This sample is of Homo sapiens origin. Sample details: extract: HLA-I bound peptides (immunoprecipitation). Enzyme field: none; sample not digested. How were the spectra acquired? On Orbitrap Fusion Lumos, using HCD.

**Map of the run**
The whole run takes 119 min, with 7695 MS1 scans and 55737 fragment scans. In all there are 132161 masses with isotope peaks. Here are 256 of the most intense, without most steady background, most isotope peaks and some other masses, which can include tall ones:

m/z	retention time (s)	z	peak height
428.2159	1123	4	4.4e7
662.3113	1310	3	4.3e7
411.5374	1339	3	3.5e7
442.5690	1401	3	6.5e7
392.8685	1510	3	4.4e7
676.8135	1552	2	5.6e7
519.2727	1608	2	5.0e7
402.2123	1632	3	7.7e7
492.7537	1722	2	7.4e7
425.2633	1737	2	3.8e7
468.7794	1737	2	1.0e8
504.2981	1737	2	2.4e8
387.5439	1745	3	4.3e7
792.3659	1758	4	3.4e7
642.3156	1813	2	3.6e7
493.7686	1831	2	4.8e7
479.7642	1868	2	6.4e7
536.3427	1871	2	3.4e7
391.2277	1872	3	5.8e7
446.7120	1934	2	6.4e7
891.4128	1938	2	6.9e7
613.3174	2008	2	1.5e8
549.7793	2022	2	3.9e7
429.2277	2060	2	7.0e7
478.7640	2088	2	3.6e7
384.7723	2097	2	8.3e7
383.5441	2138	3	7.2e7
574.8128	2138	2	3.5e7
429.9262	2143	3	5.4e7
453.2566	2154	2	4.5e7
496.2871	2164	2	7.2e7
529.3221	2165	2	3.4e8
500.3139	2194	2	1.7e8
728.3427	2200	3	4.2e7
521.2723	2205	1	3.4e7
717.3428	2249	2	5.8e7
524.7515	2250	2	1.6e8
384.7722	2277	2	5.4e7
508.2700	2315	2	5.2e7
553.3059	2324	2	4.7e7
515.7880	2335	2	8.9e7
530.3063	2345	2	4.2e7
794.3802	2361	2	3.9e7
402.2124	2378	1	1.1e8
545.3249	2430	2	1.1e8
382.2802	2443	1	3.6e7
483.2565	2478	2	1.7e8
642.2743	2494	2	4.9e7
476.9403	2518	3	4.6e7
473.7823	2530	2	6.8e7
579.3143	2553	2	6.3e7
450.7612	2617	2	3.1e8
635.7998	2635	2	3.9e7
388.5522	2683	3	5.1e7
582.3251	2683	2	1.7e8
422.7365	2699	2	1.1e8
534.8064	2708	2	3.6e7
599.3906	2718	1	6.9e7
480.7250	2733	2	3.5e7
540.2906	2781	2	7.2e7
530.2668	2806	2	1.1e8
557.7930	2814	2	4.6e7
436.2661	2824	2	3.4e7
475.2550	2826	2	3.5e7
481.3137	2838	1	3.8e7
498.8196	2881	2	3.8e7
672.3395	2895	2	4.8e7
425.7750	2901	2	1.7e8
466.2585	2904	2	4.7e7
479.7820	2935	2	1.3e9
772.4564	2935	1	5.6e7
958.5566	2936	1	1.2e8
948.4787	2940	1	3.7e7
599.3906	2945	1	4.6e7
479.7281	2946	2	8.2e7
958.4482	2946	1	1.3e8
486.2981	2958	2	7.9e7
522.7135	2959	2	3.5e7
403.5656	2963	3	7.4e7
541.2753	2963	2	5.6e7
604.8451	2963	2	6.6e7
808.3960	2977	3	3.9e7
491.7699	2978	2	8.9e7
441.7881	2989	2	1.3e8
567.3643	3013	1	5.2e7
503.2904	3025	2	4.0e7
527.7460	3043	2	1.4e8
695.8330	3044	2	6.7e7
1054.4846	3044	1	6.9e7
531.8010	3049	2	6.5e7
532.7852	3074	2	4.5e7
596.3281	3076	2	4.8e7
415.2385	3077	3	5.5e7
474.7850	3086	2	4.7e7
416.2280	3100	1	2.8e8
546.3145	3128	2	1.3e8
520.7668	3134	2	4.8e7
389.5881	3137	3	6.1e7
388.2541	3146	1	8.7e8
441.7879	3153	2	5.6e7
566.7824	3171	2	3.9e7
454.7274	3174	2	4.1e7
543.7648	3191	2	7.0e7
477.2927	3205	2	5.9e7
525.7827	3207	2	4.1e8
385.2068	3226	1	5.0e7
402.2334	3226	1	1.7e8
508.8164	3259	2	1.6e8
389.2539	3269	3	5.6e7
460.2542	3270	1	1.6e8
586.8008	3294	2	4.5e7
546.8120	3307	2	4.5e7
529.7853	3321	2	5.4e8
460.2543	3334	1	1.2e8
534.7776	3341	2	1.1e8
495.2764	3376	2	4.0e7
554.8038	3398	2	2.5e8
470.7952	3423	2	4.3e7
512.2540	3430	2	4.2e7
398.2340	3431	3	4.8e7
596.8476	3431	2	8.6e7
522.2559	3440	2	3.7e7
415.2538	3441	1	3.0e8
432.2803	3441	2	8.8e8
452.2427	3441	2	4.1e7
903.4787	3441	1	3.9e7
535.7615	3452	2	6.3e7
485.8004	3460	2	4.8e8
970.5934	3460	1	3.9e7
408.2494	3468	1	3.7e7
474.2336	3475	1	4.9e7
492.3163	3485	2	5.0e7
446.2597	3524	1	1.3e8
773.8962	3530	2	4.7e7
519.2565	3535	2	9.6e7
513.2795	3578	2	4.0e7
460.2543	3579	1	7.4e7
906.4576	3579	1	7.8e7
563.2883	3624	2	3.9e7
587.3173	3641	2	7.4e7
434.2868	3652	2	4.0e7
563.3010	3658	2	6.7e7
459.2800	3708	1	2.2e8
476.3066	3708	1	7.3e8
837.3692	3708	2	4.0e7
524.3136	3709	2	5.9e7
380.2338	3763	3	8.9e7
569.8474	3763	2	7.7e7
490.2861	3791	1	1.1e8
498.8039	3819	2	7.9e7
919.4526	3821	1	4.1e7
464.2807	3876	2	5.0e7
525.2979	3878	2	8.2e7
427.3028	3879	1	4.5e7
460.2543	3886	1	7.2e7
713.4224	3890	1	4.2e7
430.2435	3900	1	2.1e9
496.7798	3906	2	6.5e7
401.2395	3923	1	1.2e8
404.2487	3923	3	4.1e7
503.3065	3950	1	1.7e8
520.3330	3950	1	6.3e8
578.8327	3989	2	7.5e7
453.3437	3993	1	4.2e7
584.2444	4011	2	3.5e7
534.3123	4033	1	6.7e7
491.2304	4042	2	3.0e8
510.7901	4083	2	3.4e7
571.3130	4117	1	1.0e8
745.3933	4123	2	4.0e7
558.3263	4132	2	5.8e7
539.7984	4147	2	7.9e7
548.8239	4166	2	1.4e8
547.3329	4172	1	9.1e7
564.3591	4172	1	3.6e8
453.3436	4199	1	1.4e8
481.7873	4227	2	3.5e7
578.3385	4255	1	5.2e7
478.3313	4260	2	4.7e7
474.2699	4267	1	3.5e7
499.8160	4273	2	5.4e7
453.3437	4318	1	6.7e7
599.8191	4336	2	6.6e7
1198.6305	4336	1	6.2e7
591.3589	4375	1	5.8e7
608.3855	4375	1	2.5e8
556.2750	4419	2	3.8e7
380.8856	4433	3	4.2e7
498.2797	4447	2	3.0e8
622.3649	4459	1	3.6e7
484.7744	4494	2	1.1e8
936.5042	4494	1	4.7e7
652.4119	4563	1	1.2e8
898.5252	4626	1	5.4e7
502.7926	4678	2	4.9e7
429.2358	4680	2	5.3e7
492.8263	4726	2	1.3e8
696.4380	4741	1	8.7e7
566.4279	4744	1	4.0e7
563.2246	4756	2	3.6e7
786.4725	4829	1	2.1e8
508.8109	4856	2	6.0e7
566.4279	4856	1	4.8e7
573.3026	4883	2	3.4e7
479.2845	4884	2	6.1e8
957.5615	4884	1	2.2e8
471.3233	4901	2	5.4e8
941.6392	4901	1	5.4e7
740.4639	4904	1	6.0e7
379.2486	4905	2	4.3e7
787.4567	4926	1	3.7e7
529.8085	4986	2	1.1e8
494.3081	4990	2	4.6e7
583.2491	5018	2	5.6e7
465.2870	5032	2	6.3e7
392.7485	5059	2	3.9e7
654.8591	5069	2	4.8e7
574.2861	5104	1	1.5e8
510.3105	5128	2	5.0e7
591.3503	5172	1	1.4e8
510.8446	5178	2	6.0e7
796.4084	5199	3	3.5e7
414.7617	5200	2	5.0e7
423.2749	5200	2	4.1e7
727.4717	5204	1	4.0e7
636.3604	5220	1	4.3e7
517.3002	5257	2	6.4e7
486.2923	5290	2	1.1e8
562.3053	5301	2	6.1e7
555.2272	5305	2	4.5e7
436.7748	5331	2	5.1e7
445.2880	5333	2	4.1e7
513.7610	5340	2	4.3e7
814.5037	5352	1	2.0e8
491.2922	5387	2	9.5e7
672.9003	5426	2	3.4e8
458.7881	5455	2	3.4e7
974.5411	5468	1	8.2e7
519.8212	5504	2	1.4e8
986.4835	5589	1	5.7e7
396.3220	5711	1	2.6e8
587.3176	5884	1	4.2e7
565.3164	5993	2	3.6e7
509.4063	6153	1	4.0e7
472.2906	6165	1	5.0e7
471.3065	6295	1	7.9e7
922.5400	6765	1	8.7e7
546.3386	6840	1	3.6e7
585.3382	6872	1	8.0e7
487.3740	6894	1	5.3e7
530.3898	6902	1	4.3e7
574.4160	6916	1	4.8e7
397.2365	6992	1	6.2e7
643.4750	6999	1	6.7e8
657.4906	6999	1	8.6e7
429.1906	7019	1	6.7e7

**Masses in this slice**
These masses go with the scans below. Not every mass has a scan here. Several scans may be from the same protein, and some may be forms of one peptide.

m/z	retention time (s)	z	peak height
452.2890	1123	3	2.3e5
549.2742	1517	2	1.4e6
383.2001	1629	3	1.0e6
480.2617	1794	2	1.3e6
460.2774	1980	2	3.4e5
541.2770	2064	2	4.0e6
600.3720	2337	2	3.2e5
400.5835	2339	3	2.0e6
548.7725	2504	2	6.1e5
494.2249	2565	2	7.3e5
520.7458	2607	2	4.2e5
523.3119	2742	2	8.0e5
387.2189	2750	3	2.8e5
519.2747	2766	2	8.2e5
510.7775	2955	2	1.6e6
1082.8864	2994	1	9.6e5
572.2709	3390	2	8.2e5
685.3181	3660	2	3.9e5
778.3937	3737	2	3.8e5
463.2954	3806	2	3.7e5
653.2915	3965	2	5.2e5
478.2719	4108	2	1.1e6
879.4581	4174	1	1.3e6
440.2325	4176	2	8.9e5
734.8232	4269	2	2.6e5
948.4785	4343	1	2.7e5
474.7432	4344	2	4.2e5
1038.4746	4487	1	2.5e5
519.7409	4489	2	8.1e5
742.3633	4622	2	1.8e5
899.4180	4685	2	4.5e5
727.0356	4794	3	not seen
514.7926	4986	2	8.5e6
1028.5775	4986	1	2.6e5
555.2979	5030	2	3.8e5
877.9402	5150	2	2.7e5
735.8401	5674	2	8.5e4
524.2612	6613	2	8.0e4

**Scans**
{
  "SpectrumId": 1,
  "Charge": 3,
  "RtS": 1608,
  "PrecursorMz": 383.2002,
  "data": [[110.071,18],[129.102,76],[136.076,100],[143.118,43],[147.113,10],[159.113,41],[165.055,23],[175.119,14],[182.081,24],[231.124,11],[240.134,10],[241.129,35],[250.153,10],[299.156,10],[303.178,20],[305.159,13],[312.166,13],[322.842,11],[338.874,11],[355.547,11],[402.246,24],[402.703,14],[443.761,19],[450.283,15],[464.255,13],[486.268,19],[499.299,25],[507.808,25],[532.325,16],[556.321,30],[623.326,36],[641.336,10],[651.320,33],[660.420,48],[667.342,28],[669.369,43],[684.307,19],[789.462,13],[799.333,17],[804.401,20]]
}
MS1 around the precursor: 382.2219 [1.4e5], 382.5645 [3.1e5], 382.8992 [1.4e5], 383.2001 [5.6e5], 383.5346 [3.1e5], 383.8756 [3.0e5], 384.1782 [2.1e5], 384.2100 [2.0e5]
Explained peaks:
136.076,immonium Y
241.129,b4(2+)
667.342,y5
182.081,y1
804.401,y6
486.268,internal-TRLD
110.071,immonium H
402.703,y6(2+)
Rank 1: SQKHTRLDY - probable, 90%
Protein: T-cell immunoglobulin and mucin domain-containing protein 4 (TIMD4, Q96H15)

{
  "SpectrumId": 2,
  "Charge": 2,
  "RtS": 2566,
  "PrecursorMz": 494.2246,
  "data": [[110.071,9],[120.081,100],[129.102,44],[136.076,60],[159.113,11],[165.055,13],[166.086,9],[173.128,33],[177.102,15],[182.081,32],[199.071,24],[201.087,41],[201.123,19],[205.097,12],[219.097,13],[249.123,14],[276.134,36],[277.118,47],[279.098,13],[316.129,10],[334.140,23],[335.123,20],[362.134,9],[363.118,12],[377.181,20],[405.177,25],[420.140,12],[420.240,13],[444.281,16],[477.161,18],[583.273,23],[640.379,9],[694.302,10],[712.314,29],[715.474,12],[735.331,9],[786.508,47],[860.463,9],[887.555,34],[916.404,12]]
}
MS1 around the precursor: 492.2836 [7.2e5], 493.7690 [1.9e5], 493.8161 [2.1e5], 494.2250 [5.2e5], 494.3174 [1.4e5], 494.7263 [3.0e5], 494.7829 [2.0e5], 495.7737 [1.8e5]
Explained peaks:
120.081,immonium F
136.076,immonium Y
276.134,b3
182.081,y1
712.314,y6
405.177,b4
334.140,internal-GFE
583.273,y5
377.181,a4
916.404,y8
694.302,y6-18
316.129,internal-GFE-18
735.331,b7
Rank 1: AGFEDKSAY - secure, 99%
Protein: Inosine triphosphate pyrophosphatase (ITPA, Q9BY32)

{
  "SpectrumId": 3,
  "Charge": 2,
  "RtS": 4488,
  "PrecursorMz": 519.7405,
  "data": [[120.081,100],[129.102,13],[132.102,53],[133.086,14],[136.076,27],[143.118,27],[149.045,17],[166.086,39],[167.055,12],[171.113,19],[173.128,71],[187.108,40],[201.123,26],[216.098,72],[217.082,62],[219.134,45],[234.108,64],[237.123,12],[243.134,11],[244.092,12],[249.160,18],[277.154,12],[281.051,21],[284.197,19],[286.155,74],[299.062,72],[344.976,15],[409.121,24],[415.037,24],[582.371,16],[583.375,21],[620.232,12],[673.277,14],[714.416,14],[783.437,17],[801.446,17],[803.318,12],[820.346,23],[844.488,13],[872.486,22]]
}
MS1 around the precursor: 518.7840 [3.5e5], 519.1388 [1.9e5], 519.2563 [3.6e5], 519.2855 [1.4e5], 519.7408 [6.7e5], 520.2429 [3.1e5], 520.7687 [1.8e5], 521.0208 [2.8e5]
Explained peaks:
120.081,immonium F
173.128,a2
132.102,y1
219.134,y2
201.123,b2
820.346,b7
673.277,b6
803.318,b7-17
Rank 1: SLNEDNFSL - secure, 99%
Protein: WD repeat-containing protein 72 (WDR72, Q3MJ13)

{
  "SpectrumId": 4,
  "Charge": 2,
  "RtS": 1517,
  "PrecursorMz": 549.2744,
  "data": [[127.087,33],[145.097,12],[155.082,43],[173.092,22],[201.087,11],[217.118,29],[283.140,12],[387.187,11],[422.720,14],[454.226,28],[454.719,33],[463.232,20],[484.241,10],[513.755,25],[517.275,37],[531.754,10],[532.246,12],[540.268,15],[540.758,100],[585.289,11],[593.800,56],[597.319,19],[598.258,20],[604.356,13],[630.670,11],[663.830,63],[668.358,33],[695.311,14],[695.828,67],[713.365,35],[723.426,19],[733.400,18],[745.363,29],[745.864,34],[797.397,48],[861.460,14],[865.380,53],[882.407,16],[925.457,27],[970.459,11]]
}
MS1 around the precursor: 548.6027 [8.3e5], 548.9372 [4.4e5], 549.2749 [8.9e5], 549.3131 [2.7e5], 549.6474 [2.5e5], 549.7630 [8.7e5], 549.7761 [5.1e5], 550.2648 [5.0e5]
Explained peaks:
540.758,p-17(2+)
797.397,y6
155.082,b2-18
517.275,p-64(2+)
668.358,y5
454.719,y7-17(2+)
454.226,y7-18(2+)
925.457,y7
513.755,y8(2+)
173.092,b2
463.232,y7(2+)
597.319,y4
733.400,y6-64
540.268,p-18(2+)
861.460,y7-64
604.356,y5-64
283.140,b3-18
145.097,a2
201.087,internal-EA
Rank 1: ATQEAFM[+15.9949]KR - secure, 99%
Protein: Fructose-bisphosphate aldolase B (ALDOB, P05062)

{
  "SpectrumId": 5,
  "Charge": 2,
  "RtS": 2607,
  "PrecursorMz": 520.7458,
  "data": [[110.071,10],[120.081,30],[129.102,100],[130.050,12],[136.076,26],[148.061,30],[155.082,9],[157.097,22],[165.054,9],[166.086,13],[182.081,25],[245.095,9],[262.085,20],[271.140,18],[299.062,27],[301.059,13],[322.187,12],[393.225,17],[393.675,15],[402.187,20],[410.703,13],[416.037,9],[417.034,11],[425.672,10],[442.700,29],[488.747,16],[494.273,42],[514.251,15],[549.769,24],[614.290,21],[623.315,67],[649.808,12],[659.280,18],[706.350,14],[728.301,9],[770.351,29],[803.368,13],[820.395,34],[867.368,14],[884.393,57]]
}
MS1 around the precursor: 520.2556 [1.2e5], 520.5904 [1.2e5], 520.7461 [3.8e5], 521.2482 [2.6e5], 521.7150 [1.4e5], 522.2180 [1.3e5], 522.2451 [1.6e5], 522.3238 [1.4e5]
Explained peaks:
129.102,a2
623.315,y5
884.393,y7
494.273,y4
820.395,y7-64
120.081,immonium F
442.700,y7(2+)
770.351,y6
157.097,b2
262.085,internal-NM[+15.9949]
271.140,b3
393.225,y3
488.747,p-64(2+)
706.350,y6-64
867.368,y7-17
410.703,y7-64(2+)
166.086,y1
322.187,y2
Rank 1: GVNM[+15.9949]ETARF - secure, 99%
Protein: V-type proton ATPase subunit B, brain isoform (ATP6V1B2, P21281) (or a close relative)

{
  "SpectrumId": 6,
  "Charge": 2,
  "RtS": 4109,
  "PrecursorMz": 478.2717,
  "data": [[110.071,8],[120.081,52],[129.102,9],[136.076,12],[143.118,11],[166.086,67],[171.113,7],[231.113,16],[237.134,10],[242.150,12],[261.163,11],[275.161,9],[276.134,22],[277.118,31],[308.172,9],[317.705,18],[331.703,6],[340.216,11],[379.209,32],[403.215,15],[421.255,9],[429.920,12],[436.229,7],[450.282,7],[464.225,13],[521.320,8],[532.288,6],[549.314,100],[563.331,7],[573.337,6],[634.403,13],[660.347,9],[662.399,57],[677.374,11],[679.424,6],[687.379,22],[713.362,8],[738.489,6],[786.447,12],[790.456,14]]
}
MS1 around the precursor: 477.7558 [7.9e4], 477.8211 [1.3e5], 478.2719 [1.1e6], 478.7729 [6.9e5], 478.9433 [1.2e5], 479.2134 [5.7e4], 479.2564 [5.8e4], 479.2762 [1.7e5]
Explained peaks:
549.314,b5
166.086,y1
662.399,b6
120.081,immonium F
379.209,internal-LHQ
276.134,y3-18
790.456,b8
634.403,a6
242.150,internal-QL
143.118,a2
275.161,b5(2+)
308.172,b3
521.320,a5
110.071,immonium H
436.229,b4
171.113,b2
331.703,b6(2+)
532.288,b5-17
Rank 1: GLHQLLAGF - probable, 95%
Protein: Inosine triphosphate pyrophosphatase (ITPA, Q9BY32)

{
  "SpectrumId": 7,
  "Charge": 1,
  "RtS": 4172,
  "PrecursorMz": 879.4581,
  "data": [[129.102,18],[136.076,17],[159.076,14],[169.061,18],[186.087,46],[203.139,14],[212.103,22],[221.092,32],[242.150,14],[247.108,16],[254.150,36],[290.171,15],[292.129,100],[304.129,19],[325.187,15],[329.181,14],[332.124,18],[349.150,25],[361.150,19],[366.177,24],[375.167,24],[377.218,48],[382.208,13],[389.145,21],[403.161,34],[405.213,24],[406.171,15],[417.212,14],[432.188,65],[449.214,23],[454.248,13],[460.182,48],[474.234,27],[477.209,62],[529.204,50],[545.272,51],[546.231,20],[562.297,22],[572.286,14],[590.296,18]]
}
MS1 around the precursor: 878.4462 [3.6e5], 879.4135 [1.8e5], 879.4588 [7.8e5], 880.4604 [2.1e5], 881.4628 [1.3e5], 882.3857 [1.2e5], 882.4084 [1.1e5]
Explained peaks:
292.129,internal-YGA
477.209,b5
460.182,b5-17
186.087,b2
349.150,b3
405.213,internal-YGAI
449.214,a5
562.297,a6
389.145,b4-17
590.296,b6
136.076,immonium Y
406.171,b4
290.171,y3
572.286,b6-18
203.139,y2
329.181,internal-GAIS
242.150,internal-GAI
Rank 1: GQYGAISAL - secure, 99%
Protein: Vacuolar protein sorting-associated protein 8 homolog (VPS8, Q8N3P4)

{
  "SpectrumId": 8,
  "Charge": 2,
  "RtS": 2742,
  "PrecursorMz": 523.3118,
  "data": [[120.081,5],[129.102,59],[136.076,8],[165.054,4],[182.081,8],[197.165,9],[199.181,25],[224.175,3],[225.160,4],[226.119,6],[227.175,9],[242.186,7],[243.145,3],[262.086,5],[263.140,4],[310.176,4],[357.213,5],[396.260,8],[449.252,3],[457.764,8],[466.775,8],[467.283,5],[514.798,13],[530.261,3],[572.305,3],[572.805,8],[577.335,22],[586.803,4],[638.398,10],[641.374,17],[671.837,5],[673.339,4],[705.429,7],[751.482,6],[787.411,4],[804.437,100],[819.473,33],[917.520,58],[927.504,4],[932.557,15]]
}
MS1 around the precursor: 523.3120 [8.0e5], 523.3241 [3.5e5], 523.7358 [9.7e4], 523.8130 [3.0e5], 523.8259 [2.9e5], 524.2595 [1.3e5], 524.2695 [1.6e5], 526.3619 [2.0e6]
Explained peaks:
804.437,y7
917.520,y8
641.374,y6
514.798,p-17(2+)
457.764,b8(2+)
136.076,immonium Y
242.186,b2
226.119,internal-PQ
357.213,y3
787.411,y7-17
225.160,b2-17
449.252,b8-17(2+)
224.175,b2-18
Rank 1: KLYGRAPQL - secure, 99%
Protein: Protein AMBP (AMBP, P02760)
Looks chimeric with: LLNKPGLKY, charge 2, m/z 523.32; its peaks: y1 182.081, b2 227.175, y2 310.176, y5 577.335, y6 705.429, y7 819.473, y8 932.557

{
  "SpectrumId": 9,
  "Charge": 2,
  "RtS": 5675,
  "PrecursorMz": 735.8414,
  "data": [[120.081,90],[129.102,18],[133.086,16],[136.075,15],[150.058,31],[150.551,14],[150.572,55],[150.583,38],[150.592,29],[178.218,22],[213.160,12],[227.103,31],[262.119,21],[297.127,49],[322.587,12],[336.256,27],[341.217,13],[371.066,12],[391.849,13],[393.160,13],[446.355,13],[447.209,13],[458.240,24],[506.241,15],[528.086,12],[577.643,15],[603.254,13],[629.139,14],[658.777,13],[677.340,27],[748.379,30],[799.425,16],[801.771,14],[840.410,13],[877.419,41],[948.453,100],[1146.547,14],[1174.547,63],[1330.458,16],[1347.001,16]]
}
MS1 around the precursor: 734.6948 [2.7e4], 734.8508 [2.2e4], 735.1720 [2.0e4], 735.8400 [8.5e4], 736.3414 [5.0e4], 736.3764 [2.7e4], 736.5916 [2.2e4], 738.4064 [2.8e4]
Explained peaks:
948.453,b9
120.081,immonium F
1174.547,b11
297.127,y2
877.419,b8
150.058,y1
227.103,internal-PE
748.379,b7
677.340,b6
Rank 1: [-17.0265]-QFAPIHAEAPEFM - secure, 99%
Protein: ATP synthase F(1) complex subunit beta, mitochondrial (ATP5F1B, P06576)

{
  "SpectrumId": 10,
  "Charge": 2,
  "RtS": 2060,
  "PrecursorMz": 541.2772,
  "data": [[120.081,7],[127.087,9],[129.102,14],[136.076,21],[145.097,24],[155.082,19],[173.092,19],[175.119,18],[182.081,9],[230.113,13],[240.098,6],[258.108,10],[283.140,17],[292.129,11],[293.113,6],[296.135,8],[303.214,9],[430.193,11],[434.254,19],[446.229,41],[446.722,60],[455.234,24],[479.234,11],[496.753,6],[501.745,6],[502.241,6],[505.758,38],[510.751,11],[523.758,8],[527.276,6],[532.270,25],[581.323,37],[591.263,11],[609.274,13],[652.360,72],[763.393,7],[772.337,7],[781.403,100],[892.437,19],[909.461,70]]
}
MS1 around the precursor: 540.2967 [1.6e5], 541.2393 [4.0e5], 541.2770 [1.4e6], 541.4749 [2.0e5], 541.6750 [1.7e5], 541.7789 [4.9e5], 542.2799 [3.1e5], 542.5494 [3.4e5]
Compared with scan 4, the neutral mass is about 15.99 Da lighter. The peaks in common include scan 4's b2. Moved by the same mass, divided by the ion's charge: that scan's y4 to 581.323, y5 to 652.360, y6 to 781.403, y7 to 909.461, y7(2+) to 455.234.
Explained peaks:
781.403,y6
652.360,y5
909.461,y7
446.722,y7-17(2+)
446.229,y7-18(2+)
505.758,y8(2+)
581.323,y4
532.270,p-18(2+)
455.234,y7(2+)
145.097,a2
892.437,y7-17
434.254,y3
173.092,b2
155.082,b2-18
175.119,y1
283.140,b3-18
230.113,internal-TQ
430.193,b4
258.108,internal-QE
303.214,y2
120.081,immonium F
763.393,y6-18
496.753,y8-18(2+)
240.098,internal-QE-18
Rank 1: ATQEAFMKR - secure, 99%
Protein: Fructose-bisphosphate aldolase B (ALDOB, P05062)

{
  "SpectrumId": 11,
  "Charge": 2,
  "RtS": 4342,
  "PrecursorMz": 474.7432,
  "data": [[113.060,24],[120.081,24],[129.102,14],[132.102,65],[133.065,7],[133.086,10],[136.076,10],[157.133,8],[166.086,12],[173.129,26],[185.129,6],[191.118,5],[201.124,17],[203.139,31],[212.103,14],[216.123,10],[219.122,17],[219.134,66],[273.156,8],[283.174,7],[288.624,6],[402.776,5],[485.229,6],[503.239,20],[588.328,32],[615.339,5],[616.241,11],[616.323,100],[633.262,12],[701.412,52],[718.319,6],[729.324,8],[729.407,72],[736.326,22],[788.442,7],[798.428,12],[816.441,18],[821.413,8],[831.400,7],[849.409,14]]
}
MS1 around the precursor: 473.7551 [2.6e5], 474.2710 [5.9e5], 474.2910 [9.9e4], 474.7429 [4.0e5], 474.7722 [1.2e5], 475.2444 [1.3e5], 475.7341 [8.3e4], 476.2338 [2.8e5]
Explained peaks:
132.102,y1
203.139,y2
120.081,immonium F
633.262,b6
616.241,b6-17
729.324,b7-17
185.129,y2-18
191.118,a2
615.339,y6
Rank 1: FADNQGLAL - probable, 90%
Protein: Protein phosphatase 1 regulatory subunit 3B (PPP1R3B, Q86XI6)

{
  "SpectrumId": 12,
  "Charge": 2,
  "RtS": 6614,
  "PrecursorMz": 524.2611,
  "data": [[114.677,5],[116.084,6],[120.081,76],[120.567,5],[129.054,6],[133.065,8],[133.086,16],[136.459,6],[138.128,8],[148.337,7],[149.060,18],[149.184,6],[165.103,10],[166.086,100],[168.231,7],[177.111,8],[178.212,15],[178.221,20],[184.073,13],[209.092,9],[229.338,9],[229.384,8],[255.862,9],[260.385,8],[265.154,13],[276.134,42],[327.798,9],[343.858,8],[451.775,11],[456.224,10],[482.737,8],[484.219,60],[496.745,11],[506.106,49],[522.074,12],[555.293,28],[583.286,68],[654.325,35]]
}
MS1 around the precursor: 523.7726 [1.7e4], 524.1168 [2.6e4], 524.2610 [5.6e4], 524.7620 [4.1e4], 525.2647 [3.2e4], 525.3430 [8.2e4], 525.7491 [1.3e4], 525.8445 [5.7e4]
Explained peaks:
166.086,y1
120.081,immonium F
583.286,b5
484.219,b4
276.134,internal-FQ
654.325,b6
555.293,a5
265.154,y2
456.224,a4
209.092,b2
Rank 1: [-17.0265]-QPFQVAEVF - secure, 99%
Protein: ATP synthase F(1) complex subunit beta, mitochondrial (ATP5F1B, P06576)

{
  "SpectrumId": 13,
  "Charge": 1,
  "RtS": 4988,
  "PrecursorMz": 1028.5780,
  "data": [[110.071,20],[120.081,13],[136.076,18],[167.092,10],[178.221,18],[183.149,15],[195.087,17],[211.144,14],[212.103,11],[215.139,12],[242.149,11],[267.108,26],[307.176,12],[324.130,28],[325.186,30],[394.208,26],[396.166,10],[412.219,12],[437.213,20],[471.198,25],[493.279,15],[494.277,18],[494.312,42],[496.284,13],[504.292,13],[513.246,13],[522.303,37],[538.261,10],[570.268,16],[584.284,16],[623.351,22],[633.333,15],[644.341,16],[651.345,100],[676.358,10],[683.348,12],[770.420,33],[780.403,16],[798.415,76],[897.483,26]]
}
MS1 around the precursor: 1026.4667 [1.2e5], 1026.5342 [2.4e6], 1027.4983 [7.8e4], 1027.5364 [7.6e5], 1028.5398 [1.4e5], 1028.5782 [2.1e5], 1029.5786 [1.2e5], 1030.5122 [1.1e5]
Explained peaks:
651.345,b6
798.415,b7
494.312,a5
522.303,b5
770.420,a7
324.130,internal-GHE
897.483,b8
267.108,internal-HE
471.198,internal-GHEF
623.351,a6
110.071,immonium H
437.213,internal-LGHE
195.087,internal-GH
780.403,b7-18
644.341,y5
633.333,b6-18
504.292,b5-18
513.246,internal-HEFV
120.081,immonium F
683.348,y6-18
215.139,b2
167.092,internal-GH-28
Rank 1: TLLGHEFVL - secure, 99%
Protein: Cell division cycle protein 27 homolog (CDC27, P30260)

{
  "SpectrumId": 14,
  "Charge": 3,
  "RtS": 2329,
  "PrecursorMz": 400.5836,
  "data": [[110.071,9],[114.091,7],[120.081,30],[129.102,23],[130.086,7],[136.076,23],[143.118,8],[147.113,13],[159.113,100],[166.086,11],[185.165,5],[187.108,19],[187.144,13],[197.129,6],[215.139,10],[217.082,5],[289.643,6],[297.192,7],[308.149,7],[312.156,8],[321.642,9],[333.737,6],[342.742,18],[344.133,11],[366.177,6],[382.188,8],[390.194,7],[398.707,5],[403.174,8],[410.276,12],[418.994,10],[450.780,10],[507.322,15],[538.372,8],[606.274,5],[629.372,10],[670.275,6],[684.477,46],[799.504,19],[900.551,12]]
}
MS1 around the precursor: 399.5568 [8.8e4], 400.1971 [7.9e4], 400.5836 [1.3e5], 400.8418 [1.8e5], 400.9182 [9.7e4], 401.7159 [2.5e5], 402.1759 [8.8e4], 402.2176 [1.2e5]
Explained peaks:
159.113,a2
684.477,y6
129.102,y1-18
187.108,b2
799.504,y7
342.742,y6(2+)
507.322,y9(2+)
187.144,internal-LT-28
147.113,y1
410.276,internal-PAKL
900.551,y8
450.780,y8(2+)
215.139,internal-LT
538.372,internal-PAKLK
297.192,internal-PAK
130.086,y1-17
197.129,internal-LT-18
217.082,internal-TD
Rank 1: SVLTDPAKLKK - secure, 99%
Protein: Lysine-specific demethylase 3A (KDM3A, Q9Y4C1)

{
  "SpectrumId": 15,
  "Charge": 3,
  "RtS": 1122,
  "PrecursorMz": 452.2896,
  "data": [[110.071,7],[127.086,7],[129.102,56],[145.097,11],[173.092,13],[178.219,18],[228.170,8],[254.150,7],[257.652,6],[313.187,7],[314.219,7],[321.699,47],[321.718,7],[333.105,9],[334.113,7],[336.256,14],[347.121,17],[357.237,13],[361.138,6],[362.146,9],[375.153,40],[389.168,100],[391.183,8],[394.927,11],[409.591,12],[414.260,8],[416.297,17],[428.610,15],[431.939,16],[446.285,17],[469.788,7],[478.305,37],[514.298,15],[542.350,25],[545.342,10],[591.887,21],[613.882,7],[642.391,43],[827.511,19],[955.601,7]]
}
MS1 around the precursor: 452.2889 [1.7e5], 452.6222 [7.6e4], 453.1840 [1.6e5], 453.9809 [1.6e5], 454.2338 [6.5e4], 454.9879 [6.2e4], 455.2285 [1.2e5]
Explained peaks:
129.102,y1-18
321.699,y5(2+)
642.391,y5
478.305,y8(2+)
542.350,y9(2+)
591.887,y10(2+)
827.511,y7
446.285,p-18(3+)
416.297,y3
428.610,y11(3+)
173.092,b2
357.237,b7(2+)
394.927,y10(3+)
145.097,a2
545.342,y4
414.260,y7(2+)
228.170,internal-VK
314.219,internal-KKG
469.788,y8-17(2+)
955.601,y8
313.187,y5-17(2+)
254.150,b3-18
Rank 1: ATVKKGKPELRK - secure, 99%
Protein: Large ribosomal subunit protein uL14 (RPL23, P62829)

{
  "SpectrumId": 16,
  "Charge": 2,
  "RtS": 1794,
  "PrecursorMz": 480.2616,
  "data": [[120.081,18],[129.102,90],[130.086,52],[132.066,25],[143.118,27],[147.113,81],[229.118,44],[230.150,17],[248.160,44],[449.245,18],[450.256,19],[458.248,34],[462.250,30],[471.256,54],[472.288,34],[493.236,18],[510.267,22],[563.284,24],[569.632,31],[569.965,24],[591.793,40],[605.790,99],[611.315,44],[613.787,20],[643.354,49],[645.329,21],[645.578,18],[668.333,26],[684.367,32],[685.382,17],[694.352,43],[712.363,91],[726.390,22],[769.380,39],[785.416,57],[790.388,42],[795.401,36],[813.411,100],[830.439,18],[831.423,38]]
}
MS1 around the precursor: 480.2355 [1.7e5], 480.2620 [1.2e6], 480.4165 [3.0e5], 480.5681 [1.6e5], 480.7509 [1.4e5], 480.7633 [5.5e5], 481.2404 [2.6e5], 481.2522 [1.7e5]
Explained peaks:
813.411,b7
712.363,b6
129.102,y1-18
147.113,y1
785.416,a7
471.256,p-18(2+)
130.086,y1-17
248.160,y2
611.315,b5
694.352,b6-18
795.401,b7-18
472.288,internal-RITT
684.367,a6
510.267,b4
450.256,y4
493.236,b4-17
230.150,y2-18
Rank 1: [-17.0265]-QERITTTK - secure, 99%
Protein: ATP synthase F(1) complex subunit beta, mitochondrial (ATP5F1B, P06576)

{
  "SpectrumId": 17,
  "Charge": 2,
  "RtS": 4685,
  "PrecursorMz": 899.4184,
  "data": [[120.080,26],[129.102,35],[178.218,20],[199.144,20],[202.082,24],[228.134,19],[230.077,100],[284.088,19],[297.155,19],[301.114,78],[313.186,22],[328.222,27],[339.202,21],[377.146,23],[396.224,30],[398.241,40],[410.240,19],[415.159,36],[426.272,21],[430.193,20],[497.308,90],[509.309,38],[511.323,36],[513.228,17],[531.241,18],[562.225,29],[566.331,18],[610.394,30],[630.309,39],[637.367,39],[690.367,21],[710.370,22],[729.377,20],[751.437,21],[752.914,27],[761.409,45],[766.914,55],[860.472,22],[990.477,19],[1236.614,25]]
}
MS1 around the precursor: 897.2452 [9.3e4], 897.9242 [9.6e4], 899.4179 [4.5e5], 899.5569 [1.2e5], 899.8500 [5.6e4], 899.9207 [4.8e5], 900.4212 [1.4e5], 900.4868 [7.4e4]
Explained peaks:
230.077,b2
301.114,b3
761.409,y7
415.159,b4
562.225,b5
120.080,immonium F
1236.614,y11
202.082,a2
377.146,internal-NFD
860.472,y8
690.367,y6
430.193,internal-ADKD
284.088,b3-17
Rank 1: NDANFDNFVADKDTVL - probable, 90%
Protein: Protein disulfide-isomerase A4 (PDIA4, P13667)

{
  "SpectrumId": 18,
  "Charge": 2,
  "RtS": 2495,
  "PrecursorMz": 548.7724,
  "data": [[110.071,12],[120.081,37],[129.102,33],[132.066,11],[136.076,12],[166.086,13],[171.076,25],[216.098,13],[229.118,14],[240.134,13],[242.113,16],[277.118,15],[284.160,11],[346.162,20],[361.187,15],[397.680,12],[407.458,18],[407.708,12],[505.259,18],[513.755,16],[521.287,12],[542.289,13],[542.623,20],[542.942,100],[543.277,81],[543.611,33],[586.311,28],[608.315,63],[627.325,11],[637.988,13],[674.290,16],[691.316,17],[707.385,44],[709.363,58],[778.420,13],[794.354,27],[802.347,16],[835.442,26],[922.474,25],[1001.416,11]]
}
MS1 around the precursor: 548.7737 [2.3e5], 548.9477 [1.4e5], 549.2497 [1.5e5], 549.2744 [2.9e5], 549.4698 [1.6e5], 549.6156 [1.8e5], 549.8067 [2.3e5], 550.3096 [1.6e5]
Explained peaks:
608.315,y5
707.385,y6
120.081,immonium F
835.442,y8
922.474,y9
505.259,y10(2+)
778.420,y7
216.098,internal-SGA
521.287,y4
Rank 1: SSSGAVSAFQR - secure, 99%
Protein: E3 ubiquitin-protein ligase SH3RF3 (SH3RF3, Q8TEJ3)

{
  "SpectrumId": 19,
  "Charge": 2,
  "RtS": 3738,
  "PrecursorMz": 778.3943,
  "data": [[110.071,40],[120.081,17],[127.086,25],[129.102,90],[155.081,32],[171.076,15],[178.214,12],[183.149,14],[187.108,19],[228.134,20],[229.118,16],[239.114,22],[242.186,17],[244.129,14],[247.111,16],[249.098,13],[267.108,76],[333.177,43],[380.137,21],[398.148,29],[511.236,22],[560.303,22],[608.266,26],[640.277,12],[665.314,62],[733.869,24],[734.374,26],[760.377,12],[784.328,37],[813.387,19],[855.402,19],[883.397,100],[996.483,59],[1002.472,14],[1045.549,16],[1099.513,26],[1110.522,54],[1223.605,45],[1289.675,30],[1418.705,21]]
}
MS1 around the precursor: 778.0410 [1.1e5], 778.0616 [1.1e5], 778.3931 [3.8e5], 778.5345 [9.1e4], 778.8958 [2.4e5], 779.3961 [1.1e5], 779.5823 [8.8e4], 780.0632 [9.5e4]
Explained peaks:
883.397,b8
267.108,b2
996.483,b9
1110.522,b10
1223.605,b11
333.177,y3
110.071,immonium H
784.328,b7
1289.675,y12
398.148,b3
734.374,b13(2+) M+1
733.869,b13(2+)
239.114,a2
511.236,b4
560.303,y5
380.137,b3-18
1418.705,y13
228.134,internal-IN
855.402,a8
242.186,internal-LK
1045.549,y10
244.129,internal-KD
249.098,b2-18
640.277,b5
Rank 1: HEMIESGVINLKDA - secure, 99%
Protein: ATP synthase F(1) complex subunit beta, mitochondrial (ATP5F1B, P06576)

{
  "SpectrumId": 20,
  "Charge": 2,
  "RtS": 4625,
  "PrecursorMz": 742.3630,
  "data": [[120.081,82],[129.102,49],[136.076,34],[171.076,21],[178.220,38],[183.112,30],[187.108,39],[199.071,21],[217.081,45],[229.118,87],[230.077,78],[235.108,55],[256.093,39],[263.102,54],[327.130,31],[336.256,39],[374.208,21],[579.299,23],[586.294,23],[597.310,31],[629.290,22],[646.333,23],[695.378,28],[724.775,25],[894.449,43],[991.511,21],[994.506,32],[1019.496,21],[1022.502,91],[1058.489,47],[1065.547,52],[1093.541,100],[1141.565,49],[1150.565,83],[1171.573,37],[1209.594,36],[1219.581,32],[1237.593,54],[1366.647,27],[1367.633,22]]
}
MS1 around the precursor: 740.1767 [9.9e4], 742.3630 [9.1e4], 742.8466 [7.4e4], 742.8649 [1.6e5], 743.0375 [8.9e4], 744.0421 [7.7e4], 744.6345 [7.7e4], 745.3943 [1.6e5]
Explained peaks:
1093.541,b9
1022.502,b8
229.118,y2-18
1150.565,b10
120.081,immonium F
230.077,b2
1237.593,b11
1065.547,a9
1141.565,y10
217.081,internal-SE
894.449,b7
1209.594,a11
1219.581,b11-18
994.506,y9
1366.647,b12
646.333,b5
199.071,internal-SE-18
Rank 1: DNIFRFTQAGSEV - secure, 99%
Protein: ATP synthase F(1) complex subunit beta, mitochondrial (ATP5F1B, P06576)

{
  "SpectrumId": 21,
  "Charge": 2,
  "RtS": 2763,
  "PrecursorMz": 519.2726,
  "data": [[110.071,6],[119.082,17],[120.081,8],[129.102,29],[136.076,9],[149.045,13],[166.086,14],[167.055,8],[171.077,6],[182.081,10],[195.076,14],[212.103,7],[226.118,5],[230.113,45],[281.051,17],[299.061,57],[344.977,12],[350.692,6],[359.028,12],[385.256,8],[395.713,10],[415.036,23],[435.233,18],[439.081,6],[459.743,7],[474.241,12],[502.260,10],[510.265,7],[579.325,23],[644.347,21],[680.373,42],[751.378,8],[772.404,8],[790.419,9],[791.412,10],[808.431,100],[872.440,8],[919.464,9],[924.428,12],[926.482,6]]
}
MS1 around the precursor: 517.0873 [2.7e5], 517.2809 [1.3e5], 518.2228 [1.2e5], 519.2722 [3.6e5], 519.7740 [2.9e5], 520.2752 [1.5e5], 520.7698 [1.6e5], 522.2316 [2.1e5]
Explained peaks:
808.431,y7
230.113,b2
680.373,y6
579.325,y5
166.086,y1
395.713,y7-18(2+)
791.412,y7-17
919.464,y8-17
790.419,y7-18
120.081,immonium F
212.103,b2-18
510.265,p-18(2+)
459.743,y8-18(2+)
Rank 1: TQQTGTVRF - secure, 99%
Protein: Protein fem-1 homolog B (FEM1B, Q9UK73)

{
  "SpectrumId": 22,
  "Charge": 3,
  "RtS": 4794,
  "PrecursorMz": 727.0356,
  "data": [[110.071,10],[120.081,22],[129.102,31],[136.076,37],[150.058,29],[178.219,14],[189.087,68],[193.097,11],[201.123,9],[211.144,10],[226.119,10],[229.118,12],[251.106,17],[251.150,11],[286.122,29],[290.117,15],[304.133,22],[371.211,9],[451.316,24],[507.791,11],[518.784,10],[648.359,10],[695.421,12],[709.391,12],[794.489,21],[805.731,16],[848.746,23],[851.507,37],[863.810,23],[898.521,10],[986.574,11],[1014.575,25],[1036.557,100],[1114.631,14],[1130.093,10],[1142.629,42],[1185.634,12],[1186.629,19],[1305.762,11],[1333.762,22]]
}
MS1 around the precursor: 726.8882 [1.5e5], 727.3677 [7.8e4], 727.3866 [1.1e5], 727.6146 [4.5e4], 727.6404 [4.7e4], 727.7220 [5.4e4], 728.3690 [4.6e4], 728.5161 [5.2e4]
Explained peaks:
1142.629,b11
851.507,b9
136.076,immonium Y
150.058,y1
1014.575,b10
794.489,b8
251.106,y2
290.117,y3-18
1114.631,a11
695.421,b7
986.574,a10
507.791,b10(2+)
Rank 1: LGRIPSAVGYQPTLATDMGTM - probable, 90%
Protein: ATP synthase F(1) complex subunit beta, mitochondrial (ATP5F1B, P06576)

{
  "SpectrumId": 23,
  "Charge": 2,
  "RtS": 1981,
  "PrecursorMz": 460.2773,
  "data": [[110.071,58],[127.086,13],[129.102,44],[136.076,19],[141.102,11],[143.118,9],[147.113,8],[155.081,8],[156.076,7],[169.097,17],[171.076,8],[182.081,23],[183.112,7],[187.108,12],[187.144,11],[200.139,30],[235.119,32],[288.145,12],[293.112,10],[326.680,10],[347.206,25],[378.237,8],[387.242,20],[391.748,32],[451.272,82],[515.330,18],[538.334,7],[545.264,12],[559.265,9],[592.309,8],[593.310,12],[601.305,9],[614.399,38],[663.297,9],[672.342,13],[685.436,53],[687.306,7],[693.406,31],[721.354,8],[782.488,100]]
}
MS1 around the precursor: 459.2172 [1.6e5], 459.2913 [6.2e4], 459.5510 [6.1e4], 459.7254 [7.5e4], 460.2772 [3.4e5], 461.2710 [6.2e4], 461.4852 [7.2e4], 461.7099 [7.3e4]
Explained peaks:
782.488,y7
451.272,p-18(2+)
110.071,immonium H
685.436,y6
614.399,y5
235.119,b2
391.748,y7(2+)
387.242,b7(2+)
515.330,y4
169.097,internal-PA
288.145,b3-18
141.102,internal-PA-28
378.237,b7-18(2+)
Rank 1: HPAVVIRQ - secure, 98%
Protein: Large ribosomal subunit protein uL14 (RPL23, P62829)

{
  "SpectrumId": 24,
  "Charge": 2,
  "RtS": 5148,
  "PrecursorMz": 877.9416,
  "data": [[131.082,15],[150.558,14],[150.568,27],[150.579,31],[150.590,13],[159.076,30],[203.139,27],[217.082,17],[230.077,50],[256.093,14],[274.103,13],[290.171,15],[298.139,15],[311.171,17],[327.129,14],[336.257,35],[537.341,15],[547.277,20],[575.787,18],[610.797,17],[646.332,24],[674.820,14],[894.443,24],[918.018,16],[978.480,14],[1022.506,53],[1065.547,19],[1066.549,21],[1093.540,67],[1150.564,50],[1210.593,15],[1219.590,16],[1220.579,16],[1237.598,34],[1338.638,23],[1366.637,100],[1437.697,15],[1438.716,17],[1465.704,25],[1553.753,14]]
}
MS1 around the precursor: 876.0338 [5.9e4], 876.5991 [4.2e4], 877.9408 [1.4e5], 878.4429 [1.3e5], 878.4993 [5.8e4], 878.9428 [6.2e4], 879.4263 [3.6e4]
Against scan 20, this peptide measures about 271.16 Da heavier. Recurring here: that scan's b2, b5, b7, b8, b9, b10, b11 and b12.
Explained peaks:
1366.637,b12
1093.540,b9
1022.506,b8
230.077,b2
1150.564,b10
1237.598,b11
159.076,internal-SA
203.139,y2
1465.704,b13
646.332,b5
894.443,b7
1338.638,a12
1066.549,a9 M+1
547.277,b9(2+)
1065.547,a9
575.787,b10(2+)
217.082,internal-SE
1220.579,b11-17
1219.590,b11-18
290.171,y3
131.082,internal-SA-28
256.093,internal-GSE-18
674.820,b12-18(2+)
274.103,internal-GSE
Rank 1: DNIFRFTQAGSEVSAL - secure, 99%
Protein: ATP synthase F(1) complex subunit beta, mitochondrial (ATP5F1B, P06576)

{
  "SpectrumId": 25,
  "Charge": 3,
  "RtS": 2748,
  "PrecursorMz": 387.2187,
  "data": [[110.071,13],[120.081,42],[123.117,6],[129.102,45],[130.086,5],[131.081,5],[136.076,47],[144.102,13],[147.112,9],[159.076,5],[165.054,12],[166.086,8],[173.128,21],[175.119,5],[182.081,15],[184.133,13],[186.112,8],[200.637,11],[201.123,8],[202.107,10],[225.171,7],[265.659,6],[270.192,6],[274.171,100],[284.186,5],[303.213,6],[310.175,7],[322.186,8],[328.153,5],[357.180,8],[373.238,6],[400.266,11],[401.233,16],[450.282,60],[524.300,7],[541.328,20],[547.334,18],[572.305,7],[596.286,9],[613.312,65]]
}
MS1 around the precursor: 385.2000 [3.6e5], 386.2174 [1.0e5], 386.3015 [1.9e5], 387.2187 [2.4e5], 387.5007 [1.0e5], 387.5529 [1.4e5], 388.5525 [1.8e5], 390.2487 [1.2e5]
Explained peaks:
274.171,y4(2+)
613.312,b5
450.282,y3
120.081,immonium F
547.334,y4
401.233,b3
596.286,b5-17
322.186,y2
201.123,b3(2+)
166.086,y1
373.238,a3
270.192,b2
265.659,y4-17(2+)
Rank 1: RLMPDPKRF - probable, 95%
Protein: Alpha-N-acetylgalactosaminidase (NAGA, P17050)

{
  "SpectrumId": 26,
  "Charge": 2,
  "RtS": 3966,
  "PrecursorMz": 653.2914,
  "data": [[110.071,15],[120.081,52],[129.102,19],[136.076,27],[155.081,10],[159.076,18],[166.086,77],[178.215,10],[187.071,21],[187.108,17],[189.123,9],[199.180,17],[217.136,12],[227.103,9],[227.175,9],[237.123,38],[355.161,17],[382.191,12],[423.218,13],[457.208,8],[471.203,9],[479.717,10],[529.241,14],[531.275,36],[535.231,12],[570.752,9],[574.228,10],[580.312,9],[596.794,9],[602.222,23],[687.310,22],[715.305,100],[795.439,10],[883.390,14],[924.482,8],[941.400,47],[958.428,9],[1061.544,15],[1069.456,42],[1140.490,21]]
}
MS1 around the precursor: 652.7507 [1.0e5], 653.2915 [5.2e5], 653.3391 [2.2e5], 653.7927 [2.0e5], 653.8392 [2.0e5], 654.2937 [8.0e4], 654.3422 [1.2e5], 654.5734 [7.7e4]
Explained peaks:
715.305,b6
166.086,y1
120.081,immonium F
941.400,b8
1069.456,b9
237.123,y2
136.076,immonium Y
602.222,b5
687.310,a6
1140.490,b10
187.071,b2
159.076,a2
355.161,internal-PEQ
110.071,immonium H
529.241,internal-YDHL
535.231,b9(2+)
574.228,a5
471.203,b8(2+)
570.752,b10(2+)
227.103,internal-PE
Rank 1: GEYDHLPEQAF - secure, 99%
Protein: ATP synthase F(1) complex subunit beta, mitochondrial (ATP5F1B, P06576)

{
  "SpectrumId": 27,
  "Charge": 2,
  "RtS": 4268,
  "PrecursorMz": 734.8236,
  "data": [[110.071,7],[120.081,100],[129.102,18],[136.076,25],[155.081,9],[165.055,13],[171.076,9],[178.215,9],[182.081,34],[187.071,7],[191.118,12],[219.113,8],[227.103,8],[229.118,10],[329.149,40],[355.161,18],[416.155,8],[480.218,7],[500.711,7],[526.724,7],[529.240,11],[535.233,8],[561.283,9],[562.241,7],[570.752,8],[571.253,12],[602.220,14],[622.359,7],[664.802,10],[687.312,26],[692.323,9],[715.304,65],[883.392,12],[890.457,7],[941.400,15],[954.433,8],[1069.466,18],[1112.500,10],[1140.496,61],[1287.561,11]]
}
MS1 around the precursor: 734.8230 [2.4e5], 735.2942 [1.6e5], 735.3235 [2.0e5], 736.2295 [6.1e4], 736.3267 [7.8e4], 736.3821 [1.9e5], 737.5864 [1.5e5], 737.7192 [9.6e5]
Against scan 26, the neutral mass is about 163.06 Da heavier. Shared peaks include that scan's b2, b5, b6, b8, b9, b9(2+), b10 and b10(2+). Shifted by that mass: scan 26's y1 to 329.149 (y2 here).
Explained peaks:
120.081,immonium F
715.304,b6
1140.496,b10
329.149,y2
182.081,y1
687.312,a6
136.076,immonium Y
1069.466,b9
355.161,internal-PEQ
941.400,b8
602.220,b5
191.118,internal-AF-28
529.240,internal-YDHL
1287.561,b11
1112.500,a10
219.113,internal-AF
416.155,internal-YDH
570.752,b10(2+)
535.233,b9(2+)
227.103,internal-PE
562.241,b10-17(2+)
110.071,immonium H
526.724,b9-17(2+)
187.071,b2
Rank 1: GEYDHLPEQAFY - secure, 99%
Protein: ATP synthase F(1) complex subunit beta, mitochondrial (ATP5F1B, P06576)

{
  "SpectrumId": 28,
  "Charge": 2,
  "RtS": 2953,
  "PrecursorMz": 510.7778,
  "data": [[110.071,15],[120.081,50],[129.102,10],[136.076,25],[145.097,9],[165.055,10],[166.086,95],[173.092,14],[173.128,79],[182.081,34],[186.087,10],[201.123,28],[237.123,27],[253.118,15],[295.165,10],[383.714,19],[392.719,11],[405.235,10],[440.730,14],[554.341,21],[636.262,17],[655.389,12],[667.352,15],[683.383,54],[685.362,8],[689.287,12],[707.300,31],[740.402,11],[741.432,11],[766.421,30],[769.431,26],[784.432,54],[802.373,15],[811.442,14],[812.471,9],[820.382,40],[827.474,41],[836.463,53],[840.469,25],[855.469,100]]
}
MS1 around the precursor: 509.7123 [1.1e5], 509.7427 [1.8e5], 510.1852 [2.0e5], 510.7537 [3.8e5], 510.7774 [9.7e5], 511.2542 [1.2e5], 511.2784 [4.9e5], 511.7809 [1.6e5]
Explained peaks:
855.469,b8
166.086,y1
683.383,b6
784.432,b7
120.081,immonium F
827.474,a8
766.421,b7-18
237.123,y2
554.341,b5
383.714,b7-18(2+)
173.092,internal-TA
655.389,a6
392.719,b7(2+)
145.097,internal-TA-28
Rank 1: VQRAVETAF - secure, 99%
Protein: EMILIN-1 (EMILIN1, Q9Y6C2)

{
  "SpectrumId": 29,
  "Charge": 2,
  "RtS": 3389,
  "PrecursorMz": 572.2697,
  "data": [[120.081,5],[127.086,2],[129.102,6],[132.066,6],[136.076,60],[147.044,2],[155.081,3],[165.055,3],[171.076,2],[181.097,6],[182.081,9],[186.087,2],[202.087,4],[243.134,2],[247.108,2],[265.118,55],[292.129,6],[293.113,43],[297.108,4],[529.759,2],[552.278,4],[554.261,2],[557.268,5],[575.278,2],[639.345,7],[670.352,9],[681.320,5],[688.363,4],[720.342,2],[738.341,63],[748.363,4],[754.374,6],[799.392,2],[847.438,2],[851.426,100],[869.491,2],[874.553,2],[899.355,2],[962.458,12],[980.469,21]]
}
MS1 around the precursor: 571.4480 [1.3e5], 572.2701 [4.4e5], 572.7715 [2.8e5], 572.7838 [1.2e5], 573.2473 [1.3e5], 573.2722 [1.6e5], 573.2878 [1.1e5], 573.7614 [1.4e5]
Explained peaks:
851.426,y7
738.341,y6
136.076,immonium Y
265.118,a2
293.113,b2
980.469,y8
962.458,b8
182.081,y1
681.320,y5
552.278,y4
297.108,y2
748.363,b6
243.134,internal-EI
847.438,b7
Rank 1: YEIGERVDY - secure, 99%
Protein: Membrane cofactor protein (CD46, P15529)

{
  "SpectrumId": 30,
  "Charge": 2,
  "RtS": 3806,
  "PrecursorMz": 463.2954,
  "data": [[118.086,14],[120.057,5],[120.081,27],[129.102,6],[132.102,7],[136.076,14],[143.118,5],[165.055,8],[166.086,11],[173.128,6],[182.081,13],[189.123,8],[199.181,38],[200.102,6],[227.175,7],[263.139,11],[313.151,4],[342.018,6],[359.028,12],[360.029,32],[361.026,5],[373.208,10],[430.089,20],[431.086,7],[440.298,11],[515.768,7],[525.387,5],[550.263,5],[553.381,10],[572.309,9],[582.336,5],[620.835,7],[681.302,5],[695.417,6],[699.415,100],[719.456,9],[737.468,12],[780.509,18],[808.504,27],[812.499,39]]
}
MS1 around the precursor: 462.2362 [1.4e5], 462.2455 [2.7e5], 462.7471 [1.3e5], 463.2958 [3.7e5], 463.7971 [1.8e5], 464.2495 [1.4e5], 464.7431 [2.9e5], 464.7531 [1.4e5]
Explained peaks:
699.415,y7
812.499,y8
199.181,a2
808.504,b8
780.509,a8
118.086,y1
737.468,b7
440.298,b4
373.208,y4
553.381,b5
719.456,b7-18
189.123,y2
227.175,b2
525.387,a5
Rank 1: LLGRIPSAV - secure, 99%
Protein: ATP synthase F(1) complex subunit beta, mitochondrial (ATP5F1B, P06576)

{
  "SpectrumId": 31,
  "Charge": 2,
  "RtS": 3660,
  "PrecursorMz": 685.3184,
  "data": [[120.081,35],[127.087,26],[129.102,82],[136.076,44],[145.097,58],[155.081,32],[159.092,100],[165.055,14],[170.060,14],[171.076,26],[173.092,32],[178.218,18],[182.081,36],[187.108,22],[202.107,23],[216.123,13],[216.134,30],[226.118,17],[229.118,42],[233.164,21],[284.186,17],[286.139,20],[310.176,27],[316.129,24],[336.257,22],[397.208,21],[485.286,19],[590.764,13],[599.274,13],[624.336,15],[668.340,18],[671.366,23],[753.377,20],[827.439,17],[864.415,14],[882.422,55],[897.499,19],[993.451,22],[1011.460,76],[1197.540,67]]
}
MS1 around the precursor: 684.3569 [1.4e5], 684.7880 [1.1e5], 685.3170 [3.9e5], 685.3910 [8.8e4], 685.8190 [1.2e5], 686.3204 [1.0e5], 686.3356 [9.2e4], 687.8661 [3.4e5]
Explained peaks:
159.092,immonium W
1011.460,y8
1197.540,y9
145.097,a2
882.422,y7
136.076,immonium Y
182.081,y1
173.092,b2
155.081,b2-18
216.134,internal-SK
310.176,y2
316.129,internal-WE
993.451,y8-18
397.208,y3
753.377,y6
624.336,y5
864.415,y7-18
599.274,y9(2+)
590.764,y9-17(2+)
Rank 1: TAWEEENLSKY - secure, 99%
Protein: Protein disulfide isomerase CRELD1 (CRELD1, Q96HD1)

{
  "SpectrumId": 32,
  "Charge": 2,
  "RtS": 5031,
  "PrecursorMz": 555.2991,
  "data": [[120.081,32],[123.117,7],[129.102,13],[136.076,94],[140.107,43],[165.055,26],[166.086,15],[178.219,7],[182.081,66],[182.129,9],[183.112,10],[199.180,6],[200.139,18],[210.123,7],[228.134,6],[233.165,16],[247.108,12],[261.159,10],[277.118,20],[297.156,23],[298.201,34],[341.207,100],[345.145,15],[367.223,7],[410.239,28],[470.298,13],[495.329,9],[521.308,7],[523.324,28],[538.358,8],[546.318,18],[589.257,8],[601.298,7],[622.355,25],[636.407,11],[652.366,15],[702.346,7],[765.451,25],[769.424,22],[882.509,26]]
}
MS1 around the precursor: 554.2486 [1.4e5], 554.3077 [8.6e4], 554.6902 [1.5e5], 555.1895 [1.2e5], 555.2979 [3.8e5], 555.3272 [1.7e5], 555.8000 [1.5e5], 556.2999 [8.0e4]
Explained peaks:
136.076,immonium Y
182.081,y1
410.239,b4
523.324,b5
765.451,b7
297.156,internal-PAQ
345.145,y2
652.366,internal-PAQIIE
636.407,b6
495.329,a5
Rank 1: LPAQIIEYY - secure, 99%
Protein: Actin-binding protein WASF3 (WASF3, Q9UPY6)

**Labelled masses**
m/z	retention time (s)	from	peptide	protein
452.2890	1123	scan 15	ATVKKGKPELRK	RPL23
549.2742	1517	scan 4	ATQEAFM[+15.9949]KR	ALDOB
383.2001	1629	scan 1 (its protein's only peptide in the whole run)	SQKHTRLDY	TIMD4 (rests on one peptide)
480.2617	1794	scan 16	[-17.0265]-QERITTTK	ATP5F1B
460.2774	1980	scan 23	HPAVVIRQ	RPL23
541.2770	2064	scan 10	ATQEAFMKR	ALDOB
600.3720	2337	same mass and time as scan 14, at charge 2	SVLTDPAKLKK	KDM3A
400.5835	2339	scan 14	SVLTDPAKLKK	KDM3A
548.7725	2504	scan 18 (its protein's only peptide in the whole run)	SSSGAVSAFQR	SH3RF3 (rests on one peptide)
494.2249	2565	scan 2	AGFEDKSAY	ITPA
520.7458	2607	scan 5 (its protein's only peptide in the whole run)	GVNM[+15.9949]ETARF	ATP6V1B2 (or a close relative) (rests on one peptide)
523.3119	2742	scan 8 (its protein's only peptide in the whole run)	KLYGRAPQL	AMBP (rests on one peptide)
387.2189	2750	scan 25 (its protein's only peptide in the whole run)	RLMPDPKRF	NAGA (rests on one peptide)
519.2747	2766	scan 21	TQQTGTVRF	FEM1B
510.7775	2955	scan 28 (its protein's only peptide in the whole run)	VQRAVETAF	EMILIN1 (rests on one peptide)
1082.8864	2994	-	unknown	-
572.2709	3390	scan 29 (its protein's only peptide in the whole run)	YEIGERVDY	CD46 (rests on one peptide)
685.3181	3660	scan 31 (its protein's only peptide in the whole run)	TAWEEENLSKY	CRELD1 (rests on one peptide)
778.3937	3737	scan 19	HEMIESGVINLKDA	ATP5F1B
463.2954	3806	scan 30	LLGRIPSAV	ATP5F1B
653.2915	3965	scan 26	GEYDHLPEQAF	ATP5F1B
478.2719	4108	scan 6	GLHQLLAGF	ITPA
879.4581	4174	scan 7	GQYGAISAL	VPS8
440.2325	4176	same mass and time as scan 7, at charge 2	GQYGAISAL	VPS8
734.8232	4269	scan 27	GEYDHLPEQAFY	ATP5F1B
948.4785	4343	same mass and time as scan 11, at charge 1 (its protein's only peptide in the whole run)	FADNQGLAL	PPP1R3B (rests on one peptide)
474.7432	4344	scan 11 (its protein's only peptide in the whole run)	FADNQGLAL	PPP1R3B (rests on one peptide)
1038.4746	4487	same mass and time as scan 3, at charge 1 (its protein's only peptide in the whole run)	SLNEDNFSL	WDR72 (rests on one peptide)
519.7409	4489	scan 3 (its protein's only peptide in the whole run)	SLNEDNFSL	WDR72 (rests on one peptide)
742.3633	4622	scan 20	DNIFRFTQAGSEV	ATP5F1B
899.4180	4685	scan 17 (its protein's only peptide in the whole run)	NDANFDNFVADKDTVL	PDIA4 (rests on one peptide)
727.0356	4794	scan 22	LGRIPSAVGYQPTLATDMGTM	ATP5F1B
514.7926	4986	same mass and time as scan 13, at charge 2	TLLGHEFVL	CDC27
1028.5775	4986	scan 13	TLLGHEFVL	CDC27
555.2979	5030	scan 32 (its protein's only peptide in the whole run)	LPAQIIEYY	WASF3 (rests on one peptide)
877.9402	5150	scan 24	DNIFRFTQAGSEVSAL	ATP5F1B
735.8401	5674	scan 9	[-17.0265]-QFAPIHAEAPEFM	ATP5F1B
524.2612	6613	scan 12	[-17.0265]-QPFQVAEVF	ATP5F1B

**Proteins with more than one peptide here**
- Scans 2 and 6: 2 peptides of Inosine triphosphate pyrophosphatase (ITPA, Q9BY32). These scans cover residues 99-113 of its 194 residues.
- Scans 9, 12, 16, 19, 20, 22, 24, 26, 27 and 30: 10 peptides of ATP synthase F(1) complex subunit beta, mitochondrial (ATP5F1B, P06576). These scans cover residues 162-174, 248-261, 306-350, 466-474 and 497-508 of its 529 residues.
- Scans 15 and 23: 2 peptides of Large ribosomal subunit protein uL14 (RPL23, P62829). These scans cover residues 63-74 and 77-84 of its 140 residues.